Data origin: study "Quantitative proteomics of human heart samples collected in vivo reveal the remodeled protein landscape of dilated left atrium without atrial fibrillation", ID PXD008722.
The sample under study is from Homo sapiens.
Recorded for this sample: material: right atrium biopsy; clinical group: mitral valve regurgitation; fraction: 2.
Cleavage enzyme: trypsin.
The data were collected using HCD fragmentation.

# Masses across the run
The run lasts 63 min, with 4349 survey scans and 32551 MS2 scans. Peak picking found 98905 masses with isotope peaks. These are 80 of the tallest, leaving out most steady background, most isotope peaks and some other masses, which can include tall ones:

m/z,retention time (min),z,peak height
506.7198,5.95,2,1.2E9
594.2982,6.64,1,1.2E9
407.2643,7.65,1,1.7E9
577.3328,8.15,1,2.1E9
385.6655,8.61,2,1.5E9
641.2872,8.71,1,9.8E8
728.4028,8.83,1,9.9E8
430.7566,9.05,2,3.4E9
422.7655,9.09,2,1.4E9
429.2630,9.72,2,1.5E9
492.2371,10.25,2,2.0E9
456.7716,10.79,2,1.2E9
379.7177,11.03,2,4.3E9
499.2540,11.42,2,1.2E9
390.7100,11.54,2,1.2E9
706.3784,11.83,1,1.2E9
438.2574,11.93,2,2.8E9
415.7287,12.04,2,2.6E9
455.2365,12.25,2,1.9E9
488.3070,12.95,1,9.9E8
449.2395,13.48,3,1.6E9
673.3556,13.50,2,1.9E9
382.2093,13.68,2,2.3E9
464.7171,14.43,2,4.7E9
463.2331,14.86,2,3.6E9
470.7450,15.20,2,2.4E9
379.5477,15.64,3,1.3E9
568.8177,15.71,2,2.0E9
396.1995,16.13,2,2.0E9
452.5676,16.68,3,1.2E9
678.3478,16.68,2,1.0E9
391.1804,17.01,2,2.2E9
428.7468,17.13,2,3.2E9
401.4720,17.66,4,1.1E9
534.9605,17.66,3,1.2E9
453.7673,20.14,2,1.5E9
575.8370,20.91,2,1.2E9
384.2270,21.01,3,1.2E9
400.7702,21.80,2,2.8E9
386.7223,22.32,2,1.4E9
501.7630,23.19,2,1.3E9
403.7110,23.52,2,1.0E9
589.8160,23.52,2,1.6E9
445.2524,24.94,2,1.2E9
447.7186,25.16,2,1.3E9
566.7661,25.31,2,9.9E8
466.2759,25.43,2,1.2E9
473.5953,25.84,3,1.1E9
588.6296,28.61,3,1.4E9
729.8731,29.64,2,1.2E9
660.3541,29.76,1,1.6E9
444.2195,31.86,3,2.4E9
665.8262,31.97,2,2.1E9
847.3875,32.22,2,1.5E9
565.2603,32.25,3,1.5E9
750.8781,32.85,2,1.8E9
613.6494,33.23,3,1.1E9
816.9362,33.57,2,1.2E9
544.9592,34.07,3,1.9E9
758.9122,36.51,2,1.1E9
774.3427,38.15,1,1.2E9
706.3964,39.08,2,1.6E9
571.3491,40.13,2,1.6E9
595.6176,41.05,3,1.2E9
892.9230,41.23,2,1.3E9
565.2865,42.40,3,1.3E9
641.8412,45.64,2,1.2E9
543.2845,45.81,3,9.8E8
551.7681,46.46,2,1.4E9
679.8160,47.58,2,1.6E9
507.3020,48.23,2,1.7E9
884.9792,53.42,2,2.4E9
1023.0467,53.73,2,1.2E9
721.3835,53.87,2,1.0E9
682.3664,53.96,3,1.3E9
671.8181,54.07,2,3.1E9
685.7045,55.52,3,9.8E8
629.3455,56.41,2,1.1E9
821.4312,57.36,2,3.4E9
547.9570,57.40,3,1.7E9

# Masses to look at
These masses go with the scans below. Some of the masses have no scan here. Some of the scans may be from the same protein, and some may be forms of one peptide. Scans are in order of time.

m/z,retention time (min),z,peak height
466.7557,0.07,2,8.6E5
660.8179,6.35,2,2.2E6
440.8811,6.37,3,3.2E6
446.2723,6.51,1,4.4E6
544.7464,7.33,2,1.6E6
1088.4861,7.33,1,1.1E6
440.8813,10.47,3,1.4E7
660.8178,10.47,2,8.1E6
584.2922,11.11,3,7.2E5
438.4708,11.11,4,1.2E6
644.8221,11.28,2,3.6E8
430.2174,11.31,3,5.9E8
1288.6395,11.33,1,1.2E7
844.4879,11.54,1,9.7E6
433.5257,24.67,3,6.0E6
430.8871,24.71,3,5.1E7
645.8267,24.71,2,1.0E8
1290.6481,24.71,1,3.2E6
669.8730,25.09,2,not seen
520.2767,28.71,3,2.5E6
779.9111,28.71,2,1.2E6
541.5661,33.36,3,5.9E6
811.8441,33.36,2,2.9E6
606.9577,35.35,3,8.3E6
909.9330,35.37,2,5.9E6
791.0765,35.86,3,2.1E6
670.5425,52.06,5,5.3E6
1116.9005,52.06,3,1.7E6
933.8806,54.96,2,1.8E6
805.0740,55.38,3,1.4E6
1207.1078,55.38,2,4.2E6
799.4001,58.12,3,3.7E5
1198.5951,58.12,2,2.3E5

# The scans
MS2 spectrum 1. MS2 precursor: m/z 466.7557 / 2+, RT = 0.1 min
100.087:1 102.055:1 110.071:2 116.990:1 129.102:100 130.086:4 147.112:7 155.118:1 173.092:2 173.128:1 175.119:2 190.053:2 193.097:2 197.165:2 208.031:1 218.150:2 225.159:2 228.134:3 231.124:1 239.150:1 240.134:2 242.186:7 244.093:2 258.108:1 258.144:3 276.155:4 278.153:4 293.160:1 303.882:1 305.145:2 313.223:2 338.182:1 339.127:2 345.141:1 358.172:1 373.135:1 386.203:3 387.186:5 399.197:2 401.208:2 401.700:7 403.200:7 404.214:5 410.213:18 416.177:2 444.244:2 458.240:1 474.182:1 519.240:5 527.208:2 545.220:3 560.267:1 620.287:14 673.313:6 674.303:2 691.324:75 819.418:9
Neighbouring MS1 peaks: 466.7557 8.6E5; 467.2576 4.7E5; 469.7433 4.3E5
ID: LKATDQEK (confidence 0.99)
Annotation:
- imm E, 102.055
- y1-H2O, 129.102
- y1-NH3, 130.086
- y1, 147.112
- internal AT, 173.092
- b2-NH3, 225.159
- b2, 242.186
- internal DQ, 244.093
- internal QE, 258.108
- y2-H2O, 258.144
- y2, 276.155
- b3, 313.223
- internal TDQ, 345.141
- internal DQE, 373.135
- y3-H2O, 386.203
- y3-NH3, 387.186
- y7-H2O^2, 401.208
- y7-NH3^2, 401.700
- y3, 404.214
- y7^2, 410.213
- internal ATDQ, 416.177
- precursor-NH3^2, 458.240
- internal TDQE, 474.182
- y4, 519.240
- y5, 620.287
- y6-H2O, 673.313
- y6-NH3, 674.303
- y6, 691.324
- y7, 819.418

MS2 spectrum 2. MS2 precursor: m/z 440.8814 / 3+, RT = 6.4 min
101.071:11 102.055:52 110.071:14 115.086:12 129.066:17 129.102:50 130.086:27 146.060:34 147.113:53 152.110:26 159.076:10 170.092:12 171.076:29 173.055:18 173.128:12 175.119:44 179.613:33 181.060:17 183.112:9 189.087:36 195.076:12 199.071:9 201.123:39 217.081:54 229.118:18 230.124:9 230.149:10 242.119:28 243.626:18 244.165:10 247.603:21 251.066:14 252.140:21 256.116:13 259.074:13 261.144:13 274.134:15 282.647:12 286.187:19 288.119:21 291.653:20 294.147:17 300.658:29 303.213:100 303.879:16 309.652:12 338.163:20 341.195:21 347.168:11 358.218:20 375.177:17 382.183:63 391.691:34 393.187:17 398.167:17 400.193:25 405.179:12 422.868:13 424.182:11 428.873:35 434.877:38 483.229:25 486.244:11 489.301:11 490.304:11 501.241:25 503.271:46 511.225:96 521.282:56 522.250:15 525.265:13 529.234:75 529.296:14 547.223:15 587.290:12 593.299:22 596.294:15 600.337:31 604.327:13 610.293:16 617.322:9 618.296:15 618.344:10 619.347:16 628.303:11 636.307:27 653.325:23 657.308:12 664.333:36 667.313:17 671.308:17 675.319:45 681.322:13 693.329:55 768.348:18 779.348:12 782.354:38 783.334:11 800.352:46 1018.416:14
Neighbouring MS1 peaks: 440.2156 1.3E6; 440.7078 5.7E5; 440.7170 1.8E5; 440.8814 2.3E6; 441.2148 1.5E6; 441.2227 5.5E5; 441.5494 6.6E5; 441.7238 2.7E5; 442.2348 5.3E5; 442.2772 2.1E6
ID: ENREVGDW[Dioxidation]RK (confidence 0.90)
Annotation:
- a1, 102.055
- y1-H2O, 129.102
- y1-NH3, 130.086
- y1, 147.113
- y2^2, 152.110
- internal GD, 173.055
- internal EV-CO, 201.123
- internal EV, 229.118
- b4-H2O^2, 256.116
- y3^2, 261.144
- y2-NH3, 286.187
- y2, 303.213
- y4-H2O^2, 309.652
- y5-H2O^2, 338.163
- y5^2, 347.168
- internal W[Dioxidation]R, 375.177
- b3-H2O, 382.183
- b3, 400.193
- precursor-H2O^3, 434.877
- a4, 501.241
- y3-H2O, 503.271
- b4-H2O, 511.225
- y3, 521.282
- b4, 529.234
- internal GDW[Dioxidation]R, 547.223
- y9-H2O^2, 587.290
- y9^2, 596.294
- b5-H2O, 610.293
- y4-H2O, 618.296
- b5, 628.303
- y4, 636.307
- b6-H2O, 667.313
- y5-H2O, 675.319
- y5, 693.329
- b7, 800.352
- b8, 1018.416

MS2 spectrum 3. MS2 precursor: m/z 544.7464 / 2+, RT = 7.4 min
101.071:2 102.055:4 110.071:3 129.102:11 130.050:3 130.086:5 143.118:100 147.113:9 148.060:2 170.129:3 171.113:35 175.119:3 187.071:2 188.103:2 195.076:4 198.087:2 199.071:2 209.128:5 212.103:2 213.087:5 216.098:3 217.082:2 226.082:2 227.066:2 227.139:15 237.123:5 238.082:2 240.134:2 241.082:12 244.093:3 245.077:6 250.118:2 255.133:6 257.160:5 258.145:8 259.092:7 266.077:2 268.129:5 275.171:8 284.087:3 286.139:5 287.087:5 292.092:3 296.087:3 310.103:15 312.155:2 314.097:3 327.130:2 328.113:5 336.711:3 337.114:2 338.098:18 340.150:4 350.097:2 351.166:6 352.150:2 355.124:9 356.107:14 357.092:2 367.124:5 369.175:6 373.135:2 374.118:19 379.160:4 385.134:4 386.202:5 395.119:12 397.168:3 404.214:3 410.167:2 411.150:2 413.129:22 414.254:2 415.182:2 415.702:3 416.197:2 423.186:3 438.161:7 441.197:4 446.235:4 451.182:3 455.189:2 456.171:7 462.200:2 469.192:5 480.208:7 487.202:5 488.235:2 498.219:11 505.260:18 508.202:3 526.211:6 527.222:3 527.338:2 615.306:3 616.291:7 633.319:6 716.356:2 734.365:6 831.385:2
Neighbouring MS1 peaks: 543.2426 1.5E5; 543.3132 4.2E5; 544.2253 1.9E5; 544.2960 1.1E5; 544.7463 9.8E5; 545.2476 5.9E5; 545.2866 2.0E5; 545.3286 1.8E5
ID: [Gln->pyro-Glu]-QENTQTEQK (confidence 0.99)
Annotation:
- imm Q, 101.071
- imm E, 102.055
- y1-H2O, 129.102
- y1-NH3, 130.086
- y1, 147.113
- a2, 213.087
- b2, 241.082
- y2-H2O, 257.160
- y2-NH3, 258.145
- y2, 275.171
- a3, 327.130
- b3-H2O, 337.114
- b3-NH3, 338.098
- b3, 355.124
- y3-H2O, 386.202
- y3, 404.214
- y7-H2O^2, 415.702
- y7-NH3^2, 416.197
- b4-H2O, 438.161
- b4, 456.171
- y4-NH3, 488.235
- y4, 505.260
- y5-H2O, 615.306
- y5-NH3, 616.291
- y5, 633.319
- y6-H2O, 716.356
- y6, 734.365
- y7-NH3, 831.385

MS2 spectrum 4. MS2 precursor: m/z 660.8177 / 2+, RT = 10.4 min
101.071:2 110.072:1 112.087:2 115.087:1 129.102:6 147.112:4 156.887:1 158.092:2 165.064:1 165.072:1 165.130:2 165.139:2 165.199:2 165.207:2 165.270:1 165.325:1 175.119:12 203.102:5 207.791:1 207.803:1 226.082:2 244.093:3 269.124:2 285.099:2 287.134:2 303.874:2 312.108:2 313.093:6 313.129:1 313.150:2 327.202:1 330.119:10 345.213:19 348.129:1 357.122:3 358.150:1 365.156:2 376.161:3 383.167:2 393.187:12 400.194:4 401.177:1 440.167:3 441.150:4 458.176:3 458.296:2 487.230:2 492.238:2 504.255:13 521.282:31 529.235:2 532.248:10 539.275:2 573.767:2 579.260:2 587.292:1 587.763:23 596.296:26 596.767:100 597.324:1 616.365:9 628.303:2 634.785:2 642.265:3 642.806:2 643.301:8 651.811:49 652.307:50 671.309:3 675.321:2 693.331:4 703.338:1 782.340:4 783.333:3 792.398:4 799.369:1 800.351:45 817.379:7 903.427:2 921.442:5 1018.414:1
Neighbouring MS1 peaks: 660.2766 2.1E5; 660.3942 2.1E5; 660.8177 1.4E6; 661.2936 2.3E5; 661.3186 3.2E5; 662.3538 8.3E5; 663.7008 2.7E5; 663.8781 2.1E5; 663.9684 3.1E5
Same neutral mass as scan 2, at another charge, but 4 min later. The peaks in common include that scan's b4, b5, b7, b8, y1, y3, y5 and y9^2.
ID: ENREVGDW[Dioxidation]RK (confidence 0.90)
Annotation:
- imm R-NH3, 112.087
- y1-H2O, 129.102
- y1, 147.112
- b2-H2O, 226.082
- b2, 244.093
- b3-NH3, 383.167
- b3, 400.194
- y3-NH3, 504.255
- y3, 521.282
- b4, 529.235
- y8^2, 539.275
- y9-H2O^2, 587.292
- b9^2, 587.763
- y9^2, 596.296
- b5, 628.303
- precursor-H2O^2, 651.811
- precursor-NH3^2, 652.307
- y5-H2O, 675.321
- y5, 693.331
- b7-H2O, 782.340
- y6, 792.398
- b7, 800.351
- y7-H2O, 903.427
- y7, 921.442
- b8, 1018.414

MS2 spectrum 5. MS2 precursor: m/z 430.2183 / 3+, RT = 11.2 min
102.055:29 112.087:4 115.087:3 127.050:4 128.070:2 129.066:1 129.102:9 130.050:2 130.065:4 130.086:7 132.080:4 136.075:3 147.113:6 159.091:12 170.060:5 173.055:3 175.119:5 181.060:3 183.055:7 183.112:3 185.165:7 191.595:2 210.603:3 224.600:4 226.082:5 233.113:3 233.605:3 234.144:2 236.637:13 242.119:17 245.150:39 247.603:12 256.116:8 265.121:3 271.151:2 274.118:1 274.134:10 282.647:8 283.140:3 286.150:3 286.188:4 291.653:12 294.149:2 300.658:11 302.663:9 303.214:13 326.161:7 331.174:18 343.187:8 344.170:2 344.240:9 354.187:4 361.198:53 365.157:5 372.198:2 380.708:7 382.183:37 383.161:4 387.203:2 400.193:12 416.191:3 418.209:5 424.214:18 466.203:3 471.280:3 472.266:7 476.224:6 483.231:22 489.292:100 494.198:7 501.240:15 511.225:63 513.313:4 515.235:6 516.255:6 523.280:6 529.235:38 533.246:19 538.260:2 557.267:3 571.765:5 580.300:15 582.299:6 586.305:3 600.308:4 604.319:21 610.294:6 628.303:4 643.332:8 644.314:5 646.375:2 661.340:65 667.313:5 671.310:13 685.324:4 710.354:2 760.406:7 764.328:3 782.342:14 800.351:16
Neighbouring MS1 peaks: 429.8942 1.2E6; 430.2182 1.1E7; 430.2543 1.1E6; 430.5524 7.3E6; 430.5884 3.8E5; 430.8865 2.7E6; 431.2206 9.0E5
Against scan 4, the neutral mass is about 31.99 Da lighter. Shared peaks include that scan's b3, b4, b5, b7 and y1. Moved by the same mass, divided by the ion's charge: scan 4's b9^2 to 571.765, y3 to 489.292, y5 to 661.340, y6 to 760.406, y8^2 to 523.280.
ID: ENREVGDWRK (confidence 0.99)
Annotation:
- a1, 102.055
- imm R-NH3, 112.087
- y1-H2O, 129.102
- y1-NH3, 130.086
- y1, 147.113
- imm W, 159.091
- internal GD, 173.055
- b3-H2O^2, 191.595
- b2-H2O, 226.082
- y3-NH3^2, 236.637
- y3^2, 245.150
- b4-H2O^2, 256.116
- b4^2, 265.121
- internal NR, 271.151
- internal RE, 286.150
- y2-NH3, 286.188
- y4-NH3^2, 294.149
- y4^2, 302.663
- y2, 303.214
- y5^2, 331.174
- internal WR, 343.187
- a3, 372.198
- y6^2, 380.708
- b3-H2O, 382.183
- y9^3, 387.203
- b3, 400.193
- precursor-H2O^3, 424.214
- y3-H2O, 471.280
- y3-NH3, 472.266
- y3, 489.292
- a4, 501.240
- b4-H2O, 511.225
- internal GDWR, 515.235
- y8^2, 523.280
- b4, 529.235
- b9^2, 571.765
- y9^2, 580.300
- y4-H2O, 586.305
- a5, 600.308
- y4, 604.319
- b5-H2O, 610.294
- b5, 628.303
- y5-H2O, 643.332
- y5-NH3, 644.314
- y5, 661.340
- b6-H2O, 667.313
- b6, 685.324
- y6, 760.406
- b7-H2O, 782.342
- b7, 800.351

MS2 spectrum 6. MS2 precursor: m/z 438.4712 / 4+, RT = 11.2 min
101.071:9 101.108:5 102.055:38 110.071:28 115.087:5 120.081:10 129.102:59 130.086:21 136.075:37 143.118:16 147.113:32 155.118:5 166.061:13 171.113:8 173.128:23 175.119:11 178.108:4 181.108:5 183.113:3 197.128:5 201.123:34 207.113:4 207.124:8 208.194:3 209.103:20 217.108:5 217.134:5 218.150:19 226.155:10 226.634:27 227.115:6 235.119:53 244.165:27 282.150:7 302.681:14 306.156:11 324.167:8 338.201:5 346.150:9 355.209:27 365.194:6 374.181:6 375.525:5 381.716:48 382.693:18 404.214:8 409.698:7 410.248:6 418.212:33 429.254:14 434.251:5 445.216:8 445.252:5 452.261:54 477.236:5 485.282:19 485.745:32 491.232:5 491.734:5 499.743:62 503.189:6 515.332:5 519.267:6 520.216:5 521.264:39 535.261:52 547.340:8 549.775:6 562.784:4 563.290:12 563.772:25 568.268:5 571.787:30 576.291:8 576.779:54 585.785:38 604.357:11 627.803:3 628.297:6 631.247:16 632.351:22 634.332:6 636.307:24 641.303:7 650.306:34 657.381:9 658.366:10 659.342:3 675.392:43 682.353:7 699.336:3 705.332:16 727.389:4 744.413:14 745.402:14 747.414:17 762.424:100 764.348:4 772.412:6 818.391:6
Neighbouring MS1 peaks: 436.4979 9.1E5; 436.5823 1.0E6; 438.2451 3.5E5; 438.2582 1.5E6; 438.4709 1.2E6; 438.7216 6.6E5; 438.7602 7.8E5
ID: RSSNYRAYATEPHAK (confidence 0.99)
Annotation:
- imm K, 101.108
- imm E, 102.055
- imm H, 110.071
- y1-H2O, 129.102
- y1-NH3, 130.086
- imm Y, 136.075
- y1, 147.113
- y3^2, 178.108
- y2-NH3, 201.123
- y2, 218.150
- y4^2, 226.634
- b2-NH3, 227.115
- y5-H2O^2, 282.150
- y8^3, 306.156
- y3, 355.209
- b6-NH3^2, 374.181
- b6^2, 382.693
- b7-NH3^2, 409.698
- b7^2, 418.212
- y4-H2O, 434.251
- b4, 445.216
- y4, 452.261
- b8-NH3^2, 491.232
- b8-NH3^2 M+1, 491.734
- b8^2, 499.743
- b9^2, 535.261
- y5-H2O, 563.290
- b10-H2O^2, 576.779
- b10^2, 585.785
- b11-H2O^2, 641.303
- b11^2, 650.306
- y6, 682.353
- b7-NH3, 818.391
Another precursor seems to contribute: LSQRFPK, charge 2, m/z 438.26; its peaks: y2 244.165, b4 485.282, b5 632.351, y5 675.392, y6 762.424

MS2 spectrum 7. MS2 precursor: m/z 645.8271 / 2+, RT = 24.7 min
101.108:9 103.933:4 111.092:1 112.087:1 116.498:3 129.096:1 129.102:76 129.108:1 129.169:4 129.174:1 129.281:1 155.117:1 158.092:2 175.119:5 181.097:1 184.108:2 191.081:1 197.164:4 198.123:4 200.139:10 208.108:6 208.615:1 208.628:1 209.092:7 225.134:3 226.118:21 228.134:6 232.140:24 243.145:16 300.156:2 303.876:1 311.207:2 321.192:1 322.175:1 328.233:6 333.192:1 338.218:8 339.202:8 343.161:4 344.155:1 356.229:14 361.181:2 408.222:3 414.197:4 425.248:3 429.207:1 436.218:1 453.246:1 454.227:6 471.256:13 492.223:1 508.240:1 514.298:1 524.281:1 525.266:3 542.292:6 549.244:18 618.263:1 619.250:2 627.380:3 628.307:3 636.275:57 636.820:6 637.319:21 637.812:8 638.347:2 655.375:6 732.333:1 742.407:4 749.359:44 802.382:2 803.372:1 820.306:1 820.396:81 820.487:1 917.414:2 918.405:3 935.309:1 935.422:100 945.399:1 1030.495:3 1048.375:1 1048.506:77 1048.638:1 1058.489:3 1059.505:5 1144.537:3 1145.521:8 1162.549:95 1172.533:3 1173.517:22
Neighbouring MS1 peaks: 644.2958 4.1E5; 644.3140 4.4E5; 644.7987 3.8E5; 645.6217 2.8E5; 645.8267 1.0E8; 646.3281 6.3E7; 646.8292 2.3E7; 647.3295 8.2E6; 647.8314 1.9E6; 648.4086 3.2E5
ID: KNIDALSGMEGR (confidence 0.99)
Annotation:
- a1, 101.108
- imm R-NH3, 112.087
- y1-NH3, 158.092
- y1, 175.119
- internal NI-CO, 200.139
- b2-H2O, 225.134
- b2-NH3, 226.118
- internal NI, 228.134
- y2, 232.140
- b2, 243.145
- internal IDA, 300.156
- a3, 328.233
- b3-H2O, 338.218
- b3-NH3, 339.202
- internal NID, 343.161
- y3-NH3, 344.155
- b3, 356.229
- y3, 361.181
- internal NIDA, 414.197
- b4-H2O, 453.246
- b4-NH3, 454.227
- b4, 471.256
- y4, 492.223
- a5, 514.298
- b5-H2O, 524.281
- b5-NH3, 525.266
- b5, 542.292
- y5, 549.244
- y6-H2O, 618.263
- y6-NH3, 619.250
- a6, 627.380
- y6, 636.275
- precursor-H2O^2, 636.820
- b6-NH3, 638.347
- b6, 655.375
- y7-NH3, 732.333
- b7, 742.407
- y7, 749.359
- y8-H2O, 802.382
- y8-NH3, 803.372
- y8, 820.396
- y9-H2O, 917.414
- y9-NH3, 918.405
- y9, 935.422
- y10-H2O, 1030.495
- y10, 1048.506
- b10, 1059.505
- y11-H2O, 1144.537
- y11-NH3, 1145.521
- y11, 1162.549

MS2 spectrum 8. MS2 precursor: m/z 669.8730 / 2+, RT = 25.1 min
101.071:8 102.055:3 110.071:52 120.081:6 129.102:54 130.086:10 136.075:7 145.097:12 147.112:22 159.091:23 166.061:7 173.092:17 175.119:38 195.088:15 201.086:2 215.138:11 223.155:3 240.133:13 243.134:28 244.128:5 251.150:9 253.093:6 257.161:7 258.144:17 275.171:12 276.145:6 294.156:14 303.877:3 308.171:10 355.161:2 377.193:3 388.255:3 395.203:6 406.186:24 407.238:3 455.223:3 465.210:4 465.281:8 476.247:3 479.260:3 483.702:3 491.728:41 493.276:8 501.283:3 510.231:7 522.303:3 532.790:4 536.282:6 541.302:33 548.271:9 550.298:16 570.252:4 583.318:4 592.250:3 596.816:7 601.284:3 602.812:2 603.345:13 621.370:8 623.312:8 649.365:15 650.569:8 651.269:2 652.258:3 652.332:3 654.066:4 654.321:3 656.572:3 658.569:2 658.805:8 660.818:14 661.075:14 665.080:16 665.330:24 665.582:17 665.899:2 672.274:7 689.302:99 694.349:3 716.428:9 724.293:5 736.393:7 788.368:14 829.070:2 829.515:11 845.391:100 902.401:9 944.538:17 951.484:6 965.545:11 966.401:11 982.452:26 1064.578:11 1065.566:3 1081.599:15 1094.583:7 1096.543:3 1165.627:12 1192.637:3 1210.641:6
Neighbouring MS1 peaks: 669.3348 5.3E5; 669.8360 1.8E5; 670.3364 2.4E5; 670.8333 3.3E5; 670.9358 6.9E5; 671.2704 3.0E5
ID: KEHDILSQLQK (confidence 0.99)
Annotation:
- imm Q, 101.071
- imm E, 102.055
- imm H, 110.071
- y1-H2O, 129.102
- y1-NH3, 130.086
- y1, 147.112
- b2-H2O, 240.133
- y2-H2O, 257.161
- b2, 258.144
- y2, 275.171
- b3-H2O, 377.193
- y3, 388.255
- b3, 395.203
- b8^2, 476.247
- internal HDIL, 479.260
- b4, 510.231
- b9^2, 532.790
- y9^2, 541.302
- b10^2, 596.816
- y5, 603.345
- b5, 623.312
- y6, 716.428
- b6, 736.393
- y7, 829.515
- y8, 944.538
- b8, 951.484
- b9, 1064.578
- y9, 1081.599
- b10, 1192.637
- y10, 1210.641

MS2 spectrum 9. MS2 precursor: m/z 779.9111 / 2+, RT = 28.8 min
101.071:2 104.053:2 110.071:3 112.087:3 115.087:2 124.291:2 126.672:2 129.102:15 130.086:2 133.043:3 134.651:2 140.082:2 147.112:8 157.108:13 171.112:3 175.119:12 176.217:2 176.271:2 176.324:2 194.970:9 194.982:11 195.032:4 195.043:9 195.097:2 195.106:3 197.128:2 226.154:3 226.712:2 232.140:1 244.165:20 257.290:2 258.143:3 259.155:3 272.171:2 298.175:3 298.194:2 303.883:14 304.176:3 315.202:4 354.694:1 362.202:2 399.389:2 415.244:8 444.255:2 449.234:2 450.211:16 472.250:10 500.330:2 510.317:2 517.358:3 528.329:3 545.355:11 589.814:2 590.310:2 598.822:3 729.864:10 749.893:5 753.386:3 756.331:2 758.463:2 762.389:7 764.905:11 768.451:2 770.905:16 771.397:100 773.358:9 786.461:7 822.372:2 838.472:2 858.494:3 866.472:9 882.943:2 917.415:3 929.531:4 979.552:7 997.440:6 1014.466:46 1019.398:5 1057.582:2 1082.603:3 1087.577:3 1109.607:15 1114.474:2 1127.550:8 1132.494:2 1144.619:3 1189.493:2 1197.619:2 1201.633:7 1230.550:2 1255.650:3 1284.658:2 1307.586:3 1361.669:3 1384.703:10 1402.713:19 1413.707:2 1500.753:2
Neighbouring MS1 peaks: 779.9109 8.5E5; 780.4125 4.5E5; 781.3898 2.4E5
ID: RFKIPGSPPESMGR (confidence 0.99)
Annotation:
- imm M, 104.053
- imm R-NH3, 112.087
- y1-H2O, 157.108
- y1, 175.119
- y2, 232.140
- b2, 304.176
- b3-NH3, 415.244
- y4, 450.211
- a4, 517.358
- b4-NH3, 528.329
- b4, 545.355
- b11-H2O^2, 589.814
- b11-NH3^2, 590.310
- b11^2, 598.822
- y7-NH3, 756.331
- a7, 758.463
- b7-H2O, 768.451
- precursor-H2O^2, 770.905
- precursor-NH3^2, 771.397
- y7, 773.358
- b7, 786.461
- y9, 917.415
- y10-NH3, 997.440
- y10, 1014.466
- b10, 1109.607
- y11, 1127.550
- y12, 1255.650
- b13, 1384.703
- y13, 1402.713
Another precursor seems to contribute: TPC[Carbamidomethyl]GSQASTEILAPK, charge 2, m/z 780.39; its peaks: y1 147.112, y2 244.165, y3 315.202, y8 858.494, y9 929.531, y10 1057.582, b11 1132.494, y11 1144.619, y12 1201.633, y13 1361.669

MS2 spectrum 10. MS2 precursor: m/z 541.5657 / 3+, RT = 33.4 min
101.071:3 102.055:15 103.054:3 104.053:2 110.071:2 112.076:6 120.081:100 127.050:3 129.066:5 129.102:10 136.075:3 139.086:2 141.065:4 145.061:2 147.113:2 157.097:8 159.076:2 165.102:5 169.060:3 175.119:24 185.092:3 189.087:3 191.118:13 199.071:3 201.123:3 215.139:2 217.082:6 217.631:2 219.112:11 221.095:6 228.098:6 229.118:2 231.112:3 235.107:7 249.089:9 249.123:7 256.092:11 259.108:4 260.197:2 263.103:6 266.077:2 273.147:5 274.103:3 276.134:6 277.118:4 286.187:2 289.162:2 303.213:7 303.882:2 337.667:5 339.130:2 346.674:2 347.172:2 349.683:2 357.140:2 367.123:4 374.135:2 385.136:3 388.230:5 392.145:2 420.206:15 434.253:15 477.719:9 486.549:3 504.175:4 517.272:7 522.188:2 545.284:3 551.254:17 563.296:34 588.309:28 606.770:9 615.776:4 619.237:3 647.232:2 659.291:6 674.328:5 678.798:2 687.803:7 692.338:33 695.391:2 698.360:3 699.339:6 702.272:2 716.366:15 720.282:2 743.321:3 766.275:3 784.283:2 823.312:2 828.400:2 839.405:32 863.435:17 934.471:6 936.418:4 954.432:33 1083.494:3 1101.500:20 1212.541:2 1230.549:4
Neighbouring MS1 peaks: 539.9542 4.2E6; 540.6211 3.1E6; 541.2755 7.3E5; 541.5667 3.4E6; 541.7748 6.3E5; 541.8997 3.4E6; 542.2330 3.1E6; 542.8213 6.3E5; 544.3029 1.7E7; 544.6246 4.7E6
ID: M[Oxidation]TGSEFDFEEMKR (confidence 0.99)
Annotation:
- imm E, 102.055
- imm M, 104.053
- imm F, 120.081
- internal GS-H2O, 127.050
- internal TG-H2O, 141.065
- internal GS, 145.061
- internal TG, 159.076
- y1, 175.119
- b2-CH4SO, 185.092
- internal SE-CO, 189.087
- internal SE-H2O, 199.071
- internal SE, 217.082
- y3^2, 217.631
- a2, 221.095
- internal FD-CO, 235.107
- b2, 249.089
- internal EF-CO, 249.123
- internal GSE-H2O, 256.092
- internal EF-H2O, 259.108
- internal FD, 263.103
- y4-H2O^2, 273.147
- internal GSE, 274.103
- internal EF, 277.118
- y2-NH3, 286.187
- y2, 303.213
- y5-H2O^2, 337.667
- y5^2, 346.674
- internal EFD-H2O, 374.135
- internal EFD, 392.145
- y6^2, 420.206
- y3, 434.253
- y7^2, 477.719
- b5-H2O, 504.175
- b5, 522.188
- y4-H2O, 545.284
- y8^2, 551.254
- y4, 563.296
- y9-H2O^2, 606.770
- y9^2, 615.776
- y10^2, 659.291
- y5-H2O, 674.328
- y11-H2O^2, 678.798
- y11^2, 687.803
- y5, 692.338
- b7-CH4SO, 720.282
- b7-H2O, 766.275
- b7, 784.283
- y6, 839.405
- y7-H2O, 936.418
- y7, 954.432
- y8-H2O, 1083.494
- y8, 1101.500
- y9-H2O, 1212.541
- y9, 1230.549

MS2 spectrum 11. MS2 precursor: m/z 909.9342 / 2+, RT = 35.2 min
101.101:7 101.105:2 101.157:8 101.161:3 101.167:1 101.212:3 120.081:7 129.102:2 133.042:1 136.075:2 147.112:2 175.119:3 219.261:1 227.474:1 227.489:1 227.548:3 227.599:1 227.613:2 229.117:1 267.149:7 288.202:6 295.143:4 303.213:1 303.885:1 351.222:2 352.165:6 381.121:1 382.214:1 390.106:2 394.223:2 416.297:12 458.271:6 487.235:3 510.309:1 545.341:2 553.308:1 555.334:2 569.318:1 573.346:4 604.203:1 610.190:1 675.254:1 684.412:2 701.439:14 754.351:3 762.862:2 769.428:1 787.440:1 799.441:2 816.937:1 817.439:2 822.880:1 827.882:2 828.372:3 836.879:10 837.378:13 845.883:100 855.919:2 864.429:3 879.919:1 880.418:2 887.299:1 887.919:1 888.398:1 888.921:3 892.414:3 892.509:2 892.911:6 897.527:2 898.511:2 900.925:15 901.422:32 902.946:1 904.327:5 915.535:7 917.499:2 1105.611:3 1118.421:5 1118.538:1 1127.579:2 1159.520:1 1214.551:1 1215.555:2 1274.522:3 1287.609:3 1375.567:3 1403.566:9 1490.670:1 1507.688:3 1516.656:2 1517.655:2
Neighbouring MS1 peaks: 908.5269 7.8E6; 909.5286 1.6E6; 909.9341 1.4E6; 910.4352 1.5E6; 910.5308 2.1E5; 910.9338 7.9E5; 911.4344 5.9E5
ID: FFGYC[Carbamidomethyl]NDVDRELRK (confidence 0.99)
Annotation:
- imm F, 120.081
- y1-H2O, 129.102
- imm C(cam), 133.042
- imm Y, 136.075
- y1, 147.112
- a2, 267.149
- b2, 295.143
- y2, 303.213
- b3, 352.165
- internal GYC[Carbamidomethyl], 381.121
- internal C[Carbamidomethyl]ND, 390.106
- y3, 416.297
- y7^2, 458.271
- y4, 545.341
- internal RELR, 555.334
- b5, 675.254
- y5-NH3, 684.412
- y5, 701.439
- y12-NH3^2, 754.351
- y12^2, 762.862
- y6-NH3, 799.441
- b13-NH3^2, 828.372
- b13^2, 836.879
- b13^2 M+1, 837.378
- b7-NH3, 887.299
- y7-H2O, 897.527
- y7-NH3, 898.511
- precursor-H2O^2, 900.925
- precursor-NH3^2, 901.422
- b7, 904.327
- y7, 915.535
- b9, 1118.421
- y9-NH3, 1127.579
- b10, 1274.522
- y10-NH3, 1287.609
- a11, 1375.567
- b11, 1403.566
- y12-NH3, 1507.688
- b12, 1516.656
- b12 M+1, 1517.655

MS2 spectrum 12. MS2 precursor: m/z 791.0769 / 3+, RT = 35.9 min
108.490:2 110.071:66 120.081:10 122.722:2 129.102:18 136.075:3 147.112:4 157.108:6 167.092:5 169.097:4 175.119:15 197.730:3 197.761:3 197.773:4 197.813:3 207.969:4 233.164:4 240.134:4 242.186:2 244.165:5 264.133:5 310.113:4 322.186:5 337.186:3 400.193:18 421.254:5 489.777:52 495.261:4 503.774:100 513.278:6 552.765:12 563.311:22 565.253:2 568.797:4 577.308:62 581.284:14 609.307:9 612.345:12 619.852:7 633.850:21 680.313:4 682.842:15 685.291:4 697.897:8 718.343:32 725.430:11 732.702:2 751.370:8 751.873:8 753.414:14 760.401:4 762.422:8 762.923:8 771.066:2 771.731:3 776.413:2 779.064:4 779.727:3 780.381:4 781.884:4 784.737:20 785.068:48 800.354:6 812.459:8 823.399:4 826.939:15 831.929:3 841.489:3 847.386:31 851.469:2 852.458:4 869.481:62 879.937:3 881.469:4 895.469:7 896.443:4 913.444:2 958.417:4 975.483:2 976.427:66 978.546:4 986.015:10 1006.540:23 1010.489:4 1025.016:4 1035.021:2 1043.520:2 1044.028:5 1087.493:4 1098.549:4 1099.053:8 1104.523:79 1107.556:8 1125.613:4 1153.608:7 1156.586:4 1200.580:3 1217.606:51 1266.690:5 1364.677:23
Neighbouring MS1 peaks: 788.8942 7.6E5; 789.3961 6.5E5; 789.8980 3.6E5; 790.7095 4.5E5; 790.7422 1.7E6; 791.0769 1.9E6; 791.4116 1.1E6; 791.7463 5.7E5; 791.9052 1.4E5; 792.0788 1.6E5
ID: RQDIVLSGHFIKEEHC[Carbamidomethyl]VFR picked at isotope +1 (confidence 0.99)
Annotation:
- imm H, 110.071
- imm F, 120.081
- y1-H2O, 157.108
- y1, 175.119
- internal IK, 242.186
- y2, 322.186
- b3, 400.193
- y3, 421.254
- b4-H2O, 495.261
- b9^2, 503.774
- b4, 513.278
- y8^2, 552.765
- b10-NH3^2, 568.797
- b10^2, 577.308
- y4, 581.284
- y9^2, 609.307
- b5, 612.345
- b11^2, 633.850
- y10^2, 682.842
- b12^2, 697.897
- y5, 718.343
- b6, 725.430
- y11^2, 751.370
- y11^2 M+1, 751.873
- b13-H2O^2, 753.414
- b13^2, 762.422
- b13^2 M+1, 762.923
- precursor-H2O^3, 784.737
- precursor-NH3^3, 785.068
- b7, 812.459
- y13^2, 823.399
- b14^2, 826.939
- a8, 841.489
- y6, 847.386
- b8-H2O, 851.469
- b8-NH3, 852.458
- b8, 869.481
- y14^2, 879.937
- b15^2, 895.469
- y7-H2O, 958.417
- b16^2, 975.483
- y7, 976.427
- a9, 978.546
- y16^2, 986.015
- b9, 1006.540
- b17^2, 1025.016
- y17-NH3^2, 1035.021
- y17^2, 1043.520
- y17^2 M+1, 1044.028
- y8-NH3, 1087.493
- b18^2, 1098.549
- y18-NH3^2, 1099.053
- y8, 1104.523
- y18^2, 1107.556
- a10, 1125.613
- b10, 1153.608
- y9-NH3, 1200.580
- y9, 1217.606
- b11, 1266.690
- y10, 1364.677

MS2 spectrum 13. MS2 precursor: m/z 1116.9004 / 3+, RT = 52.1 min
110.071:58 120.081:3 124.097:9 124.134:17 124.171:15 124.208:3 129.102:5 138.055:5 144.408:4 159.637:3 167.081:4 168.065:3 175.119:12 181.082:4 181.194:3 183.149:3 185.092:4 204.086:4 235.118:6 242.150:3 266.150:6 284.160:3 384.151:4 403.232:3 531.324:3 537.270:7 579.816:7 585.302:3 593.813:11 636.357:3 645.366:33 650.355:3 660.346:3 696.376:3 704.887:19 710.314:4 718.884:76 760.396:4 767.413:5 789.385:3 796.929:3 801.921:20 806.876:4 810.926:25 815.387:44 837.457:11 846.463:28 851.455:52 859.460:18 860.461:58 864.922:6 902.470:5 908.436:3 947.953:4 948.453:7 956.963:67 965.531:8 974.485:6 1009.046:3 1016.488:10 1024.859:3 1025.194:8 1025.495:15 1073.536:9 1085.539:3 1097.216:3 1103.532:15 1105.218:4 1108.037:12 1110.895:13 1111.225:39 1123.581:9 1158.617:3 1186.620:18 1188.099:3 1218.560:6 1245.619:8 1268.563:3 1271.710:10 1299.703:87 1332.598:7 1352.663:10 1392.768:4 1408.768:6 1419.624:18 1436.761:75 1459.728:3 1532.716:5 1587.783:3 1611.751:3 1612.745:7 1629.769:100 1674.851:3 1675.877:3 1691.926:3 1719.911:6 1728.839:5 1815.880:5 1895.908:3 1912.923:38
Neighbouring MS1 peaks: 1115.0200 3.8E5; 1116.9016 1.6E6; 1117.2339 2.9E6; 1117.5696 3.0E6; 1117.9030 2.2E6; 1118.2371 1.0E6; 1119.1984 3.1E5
ID: FENLREIGNLLHPSVPISNDEDVDNKVER (confidence 0.99)
Annotation:
- imm H, 110.071
- imm F, 120.081
- internal PS-H2O, 167.081
- y1, 175.119
- internal PS, 185.092
- internal HP, 235.118
- internal PSV-H2O, 266.150
- internal PSV, 284.160
- y3, 403.232
- y4, 531.324
- b9^2, 537.270
- b10-NH3^2, 585.302
- b10^2, 593.813
- y5, 645.366
- b11^2, 650.355
- b5, 660.346
- y12^2, 710.314
- b12^2, 718.884
- y6, 760.396
- b13^2, 767.413
- b6, 789.385
- b14-H2O^2, 801.921
- y14-NH3^2, 806.876
- b14^2, 810.926
- y14^2, 815.387
- b15-H2O^2, 851.455
- y7, 859.460
- b15^2, 860.461
- y15^2, 864.922
- b7, 902.470
- y16^2, 908.436
- y17-H2O^2, 947.953
- y17-NH3^2, 948.453
- y17^2, 956.963
- b17^2, 965.531
- y8, 974.485
- b18^2, 1009.046
- y18-H2O^2, 1016.488
- y27^3, 1024.859
- y27^3 M+1, 1025.194
- y18^2, 1025.495
- b9, 1073.536
- y9, 1103.532
- precursor-H2O^3, 1110.895
- precursor-NH3^3, 1111.225
- b20^2, 1123.581
- a10, 1158.617
- b10, 1186.620
- b21^2, 1188.099
- y10, 1218.560
- b22^2, 1245.619
- a11, 1271.710
- b11, 1299.703
- y11, 1332.598
- b24^2, 1352.663
- a12, 1408.768
- y12, 1419.624
- b12, 1436.761
- y13, 1532.716
- b28^2, 1587.783
- y14-H2O, 1611.751
- y14-NH3, 1612.745
- y14, 1629.769
- precursor^2, 1674.851
- a15, 1691.926
- b15, 1719.911
- y15, 1728.839
- y16, 1815.880
- y17-NH3, 1895.908
- y17, 1912.923

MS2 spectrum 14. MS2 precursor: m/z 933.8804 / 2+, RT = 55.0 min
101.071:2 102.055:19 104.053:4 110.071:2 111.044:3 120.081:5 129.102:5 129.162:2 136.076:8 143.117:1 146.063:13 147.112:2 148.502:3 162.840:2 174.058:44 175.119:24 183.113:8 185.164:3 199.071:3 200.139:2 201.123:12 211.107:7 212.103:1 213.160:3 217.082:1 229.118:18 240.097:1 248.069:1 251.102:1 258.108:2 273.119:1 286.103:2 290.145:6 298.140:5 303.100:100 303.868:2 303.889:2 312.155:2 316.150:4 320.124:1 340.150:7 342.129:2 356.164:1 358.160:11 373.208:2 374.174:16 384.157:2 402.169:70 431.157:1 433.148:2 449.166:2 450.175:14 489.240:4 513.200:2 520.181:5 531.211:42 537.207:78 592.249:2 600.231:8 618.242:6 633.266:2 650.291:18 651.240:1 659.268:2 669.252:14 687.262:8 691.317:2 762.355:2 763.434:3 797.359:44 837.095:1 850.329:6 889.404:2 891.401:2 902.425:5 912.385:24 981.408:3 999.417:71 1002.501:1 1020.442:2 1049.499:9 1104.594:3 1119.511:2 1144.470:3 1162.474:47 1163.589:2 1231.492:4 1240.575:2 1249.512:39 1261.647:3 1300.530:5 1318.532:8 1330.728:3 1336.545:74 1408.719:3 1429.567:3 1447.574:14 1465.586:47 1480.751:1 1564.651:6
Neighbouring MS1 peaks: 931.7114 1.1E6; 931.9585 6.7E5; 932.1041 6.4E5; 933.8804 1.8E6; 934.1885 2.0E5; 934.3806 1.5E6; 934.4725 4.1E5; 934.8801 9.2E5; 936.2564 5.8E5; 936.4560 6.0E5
ID: [Acetyl]-MEVESSYSDFISC[Carbamidomethyl]DR (confidence 0.99)
Annotation:
- imm E, 102.055
- imm M, 104.053
- imm F, 120.081
- imm Y, 136.076
- a1, 146.063
- b1, 174.058
- y1, 175.119
- internal IS-H2O, 183.113
- internal ES-H2O, 199.071
- internal IS, 201.123
- internal EV-H2O, 211.107
- internal ES, 217.082
- internal EV, 229.118
- internal SC[Carbamidomethyl], 248.069
- internal SY, 251.102
- y2-NH3, 273.119
- y2, 290.145
- internal VES-H2O, 298.140
- b2, 303.100
- internal VES, 316.150
- internal EVE-H2O, 340.150
- internal EVE, 358.160
- a3, 374.174
- b3-H2O, 384.157
- b3, 402.169
- y3-NH3, 433.148
- y3, 450.175
- b4-H2O, 513.200
- y4-NH3, 520.181
- b4, 531.211
- y4, 537.207
- b5-H2O, 600.231
- b5, 618.242
- y5-NH3, 633.266
- y5, 650.291
- b6-H2O, 687.262
- y6, 797.359
- b7-H2O, 850.329
- y7, 912.385
- y8-H2O, 981.408
- y8, 999.417
- y9-H2O, 1144.470
- y9, 1162.474
- y10-H2O, 1231.492
- y10, 1249.512
- y11-H2O, 1318.532
- y11, 1336.545
- y12-H2O, 1447.574
- y12, 1465.586
- y13, 1564.651

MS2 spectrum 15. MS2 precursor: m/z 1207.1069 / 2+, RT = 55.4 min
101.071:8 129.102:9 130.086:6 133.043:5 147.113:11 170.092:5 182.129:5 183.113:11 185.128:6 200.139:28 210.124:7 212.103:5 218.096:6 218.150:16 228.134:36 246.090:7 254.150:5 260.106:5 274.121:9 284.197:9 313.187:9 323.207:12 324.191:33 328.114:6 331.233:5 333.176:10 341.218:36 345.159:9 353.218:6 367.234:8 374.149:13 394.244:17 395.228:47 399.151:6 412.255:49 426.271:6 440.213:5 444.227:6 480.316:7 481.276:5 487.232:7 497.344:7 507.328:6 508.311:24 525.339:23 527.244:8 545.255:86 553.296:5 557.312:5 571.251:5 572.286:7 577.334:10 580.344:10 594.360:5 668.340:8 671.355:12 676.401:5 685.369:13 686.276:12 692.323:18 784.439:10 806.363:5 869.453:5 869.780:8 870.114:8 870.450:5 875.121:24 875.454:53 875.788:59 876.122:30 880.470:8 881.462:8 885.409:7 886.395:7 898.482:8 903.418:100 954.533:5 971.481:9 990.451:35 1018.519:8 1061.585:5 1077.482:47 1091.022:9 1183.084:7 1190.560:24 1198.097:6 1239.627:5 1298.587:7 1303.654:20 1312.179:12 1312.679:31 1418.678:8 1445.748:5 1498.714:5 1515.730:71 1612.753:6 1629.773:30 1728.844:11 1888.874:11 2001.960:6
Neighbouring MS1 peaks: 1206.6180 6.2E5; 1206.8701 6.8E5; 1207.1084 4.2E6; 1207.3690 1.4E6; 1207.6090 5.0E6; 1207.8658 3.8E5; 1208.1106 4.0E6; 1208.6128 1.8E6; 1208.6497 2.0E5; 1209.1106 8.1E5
ID: QVLALC[Carbamidomethyl]VNPDLLSSPNFPDDAK (confidence 0.99)
Annotation:
- a1, 101.071
- y1-H2O, 129.102
- y1-NH3, 130.086
- imm C(cam), 133.043
- y1, 147.113
- internal LA, 185.128
- a2, 200.139
- b2-H2O, 210.124
- internal NP, 212.103
- y2, 218.150
- b2, 228.134
- internal C[Carbamidomethyl]V, 260.106
- internal LC[Carbamidomethyl], 274.121
- internal VLA, 284.197
- b3-H2O, 323.207
- b3-NH3, 324.191
- internal PDD, 328.114
- y3, 333.176
- b3, 341.218
- internal ALC[Carbamidomethyl], 345.159
- internal C[Carbamidomethyl]VN, 374.149
- b4-H2O, 394.244
- b4-NH3, 395.228
- internal PDDA, 399.151
- b4, 412.255
- internal NPDL, 440.213
- internal ALC[Carbamidomethyl]V, 444.227
- internal LC[Carbamidomethyl]VN, 487.232
- a5, 497.344
- b5-H2O, 507.328
- b5-NH3, 508.311
- b5, 525.339
- y5-H2O, 527.244
- y5, 545.255
- internal PNFPD, 571.251
- b6-NH3, 668.340
- b6, 685.369
- internal PNFPDD, 686.276
- y6, 692.323
- b7, 784.439
- y7, 806.363
- b8-H2O, 880.470
- b8-NH3, 881.462
- y8-H2O, 885.409
- y8-NH3, 886.395
- b8, 898.482
- y8, 903.418
- y9, 990.451
- y10, 1077.482
- y11, 1190.560
- precursor-H2O^2, 1198.097
- y12, 1303.654
- y13, 1418.678
- y14-NH3, 1498.714
- y14, 1515.730
- y15-NH3, 1612.753
- y15, 1629.773
- y16, 1728.844
- y17, 1888.874
- y18, 2001.960

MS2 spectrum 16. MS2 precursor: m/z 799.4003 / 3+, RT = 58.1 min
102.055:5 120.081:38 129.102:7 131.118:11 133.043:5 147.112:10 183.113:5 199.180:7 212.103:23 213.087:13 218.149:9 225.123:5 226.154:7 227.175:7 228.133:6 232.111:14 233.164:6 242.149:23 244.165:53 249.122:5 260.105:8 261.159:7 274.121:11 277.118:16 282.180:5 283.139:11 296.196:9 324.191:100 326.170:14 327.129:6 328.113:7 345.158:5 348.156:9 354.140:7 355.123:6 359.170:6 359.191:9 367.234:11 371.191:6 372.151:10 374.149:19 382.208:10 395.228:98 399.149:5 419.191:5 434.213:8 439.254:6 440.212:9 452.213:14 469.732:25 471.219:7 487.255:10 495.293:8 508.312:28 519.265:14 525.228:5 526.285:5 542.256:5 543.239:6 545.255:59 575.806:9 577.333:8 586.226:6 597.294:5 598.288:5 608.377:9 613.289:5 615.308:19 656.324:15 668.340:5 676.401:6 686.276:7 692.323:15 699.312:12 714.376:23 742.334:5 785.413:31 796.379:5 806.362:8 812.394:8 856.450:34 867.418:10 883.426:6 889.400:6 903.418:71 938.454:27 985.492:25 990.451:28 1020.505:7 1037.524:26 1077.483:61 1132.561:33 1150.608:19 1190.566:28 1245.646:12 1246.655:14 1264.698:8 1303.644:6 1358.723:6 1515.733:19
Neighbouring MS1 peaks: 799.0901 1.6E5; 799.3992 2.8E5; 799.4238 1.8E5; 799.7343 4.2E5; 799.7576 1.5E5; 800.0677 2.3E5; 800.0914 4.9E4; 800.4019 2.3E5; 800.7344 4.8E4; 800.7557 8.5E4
Against scan 15, the neutral mass is about 17.02 Da lighter. The peaks in common include scan 15's y6, y7, y8, y9, y10, y11, y12 and y14. Moved by the same mass: scan 15's b3 to 324.191, b4 to 395.228, b5 to 508.312, b6 to 668.340.
ID: [Gln->pyro-Glu]-QVLALC[Carbamidomethyl]VNPDLLSSPNFPDDAK (confidence 0.99)
Annotation:
- imm F, 120.081
- y1-H2O, 129.102
- imm C(cam), 133.043
- y1, 147.112
- a2, 183.113
- internal LL-CO, 199.180
- internal NP, 212.103
- internal PD, 213.087
- y2, 218.149
- internal LL, 227.175
- internal C[Carbamidomethyl]V-CO, 232.111
- internal C[Carbamidomethyl]V, 260.105
- internal LC[Carbamidomethyl], 274.121
- a3, 296.196
- b3, 324.191
- internal PDL, 326.170
- internal NPD, 327.129
- internal PDD, 328.113
- internal ALC[Carbamidomethyl], 345.158
- internal PNF, 359.170
- a4, 367.234
- internal C[Carbamidomethyl]VN, 374.149
- b4, 395.228
- internal PDDA, 399.149
- internal PDLL, 439.254
- internal NPDL, 440.212
- y8^2, 452.213
- b5, 508.312
- internal PDLLS, 526.285
- y5, 545.255
- b6, 668.340
- internal PNFPDD, 686.276
- y6, 692.323
- y7, 806.362
- y8, 903.418
- y9, 990.451
- y10, 1077.483
- y11, 1190.566
- y12, 1303.644
- y14, 1515.733

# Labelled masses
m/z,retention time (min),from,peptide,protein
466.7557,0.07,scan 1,LKATDQEK,KIF5B
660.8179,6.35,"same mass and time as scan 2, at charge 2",ENREVGDW[Dioxidation]RK,TNNI3
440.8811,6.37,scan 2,ENREVGDW[Dioxidation]RK,TNNI3
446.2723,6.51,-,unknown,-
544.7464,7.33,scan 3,[Gln->pyro-Glu]-QENTQTEQK,KIF5B
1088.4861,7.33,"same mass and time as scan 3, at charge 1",[Gln->pyro-Glu]-QENTQTEQK,KIF5B
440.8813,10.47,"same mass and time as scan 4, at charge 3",ENREVGDW[Dioxidation]RK,TNNI3
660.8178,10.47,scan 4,ENREVGDW[Dioxidation]RK,TNNI3
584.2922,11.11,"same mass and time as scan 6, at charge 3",RSSNYRAYATEPHAK,TNNI3
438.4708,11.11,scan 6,RSSNYRAYATEPHAK,TNNI3
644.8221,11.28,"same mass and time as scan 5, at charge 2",ENREVGDWRK,TNNI3
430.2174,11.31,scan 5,ENREVGDWRK,TNNI3
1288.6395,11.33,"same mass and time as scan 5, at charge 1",ENREVGDWRK,TNNI3
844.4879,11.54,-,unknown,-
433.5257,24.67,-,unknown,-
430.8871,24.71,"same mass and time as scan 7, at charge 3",KNIDALSGMEGR,TNNI3
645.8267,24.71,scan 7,KNIDALSGMEGR,TNNI3
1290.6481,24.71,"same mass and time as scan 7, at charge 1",KNIDALSGMEGR,TNNI3
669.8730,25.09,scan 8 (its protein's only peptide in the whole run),KEHDILSQLQK,PARP9 (rests on one peptide)
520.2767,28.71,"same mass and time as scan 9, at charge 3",RFKIPGSPPESMGR,GDI2
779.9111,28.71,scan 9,RFKIPGSPPESMGR,GDI2
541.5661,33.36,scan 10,M[Oxidation]TGSEFDFEEMKR,GDI2
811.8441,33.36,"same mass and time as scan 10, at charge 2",M[Oxidation]TGSEFDFEEMKR,GDI2
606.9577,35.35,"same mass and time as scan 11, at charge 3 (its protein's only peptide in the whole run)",FFGYC[Carbamidomethyl]NDVDRELRK,CMC2 (rests on one peptide)
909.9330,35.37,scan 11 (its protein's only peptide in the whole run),FFGYC[Carbamidomethyl]NDVDRELRK,CMC2 (rests on one peptide)
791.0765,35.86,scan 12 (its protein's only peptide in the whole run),RQDIVLSGHFIKEEHC[Carbamidomethyl]VFR picked at isotope +1,KIF1A (rests on one peptide)
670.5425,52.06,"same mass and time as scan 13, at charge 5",FENLREIGNLLHPSVPISNDEDVDNKVER,SARS1
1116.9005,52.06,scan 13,FENLREIGNLLHPSVPISNDEDVDNKVER,SARS1
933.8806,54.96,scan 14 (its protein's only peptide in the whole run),[Acetyl]-MEVESSYSDFISC[Carbamidomethyl]DR,PKIG (rests on one peptide)
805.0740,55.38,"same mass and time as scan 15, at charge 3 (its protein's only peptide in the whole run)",QVLALC[Carbamidomethyl]VNPDLLSSPNFPDDAK,GPT (rests on one peptide)
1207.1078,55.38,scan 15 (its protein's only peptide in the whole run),QVLALC[Carbamidomethyl]VNPDLLSSPNFPDDAK,GPT (rests on one peptide)
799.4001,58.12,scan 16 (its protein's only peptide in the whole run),[Gln->pyro-Glu]-QVLALC[Carbamidomethyl]VNPDLLSSPNFPDDAK,GPT (rests on one peptide)
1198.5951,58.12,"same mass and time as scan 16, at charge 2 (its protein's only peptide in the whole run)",[Gln->pyro-Glu]-QVLALC[Carbamidomethyl]VNPDLLSSPNFPDDAK,GPT (rests on one peptide)

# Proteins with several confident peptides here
- Scans 1 and 3: 2 peptides of Kinesin-1 heavy chain (KIF5B, P33176). These scans cover residues 214-222 and 754-761 of its 963 residues.
- Scans 2, 4, 5, 6 and 7: 3 peptides of Troponin I, cardiac muscle (TNNI3, P19429). These scans cover residues 22-36 and 184-204 of its 210 residues.
- Scans 9 and 10: 2 peptides of Rab GDP dissociation inhibitor beta (GDI2, P50395). These scans cover residues 55-68 and 424-436 of its 445 residues.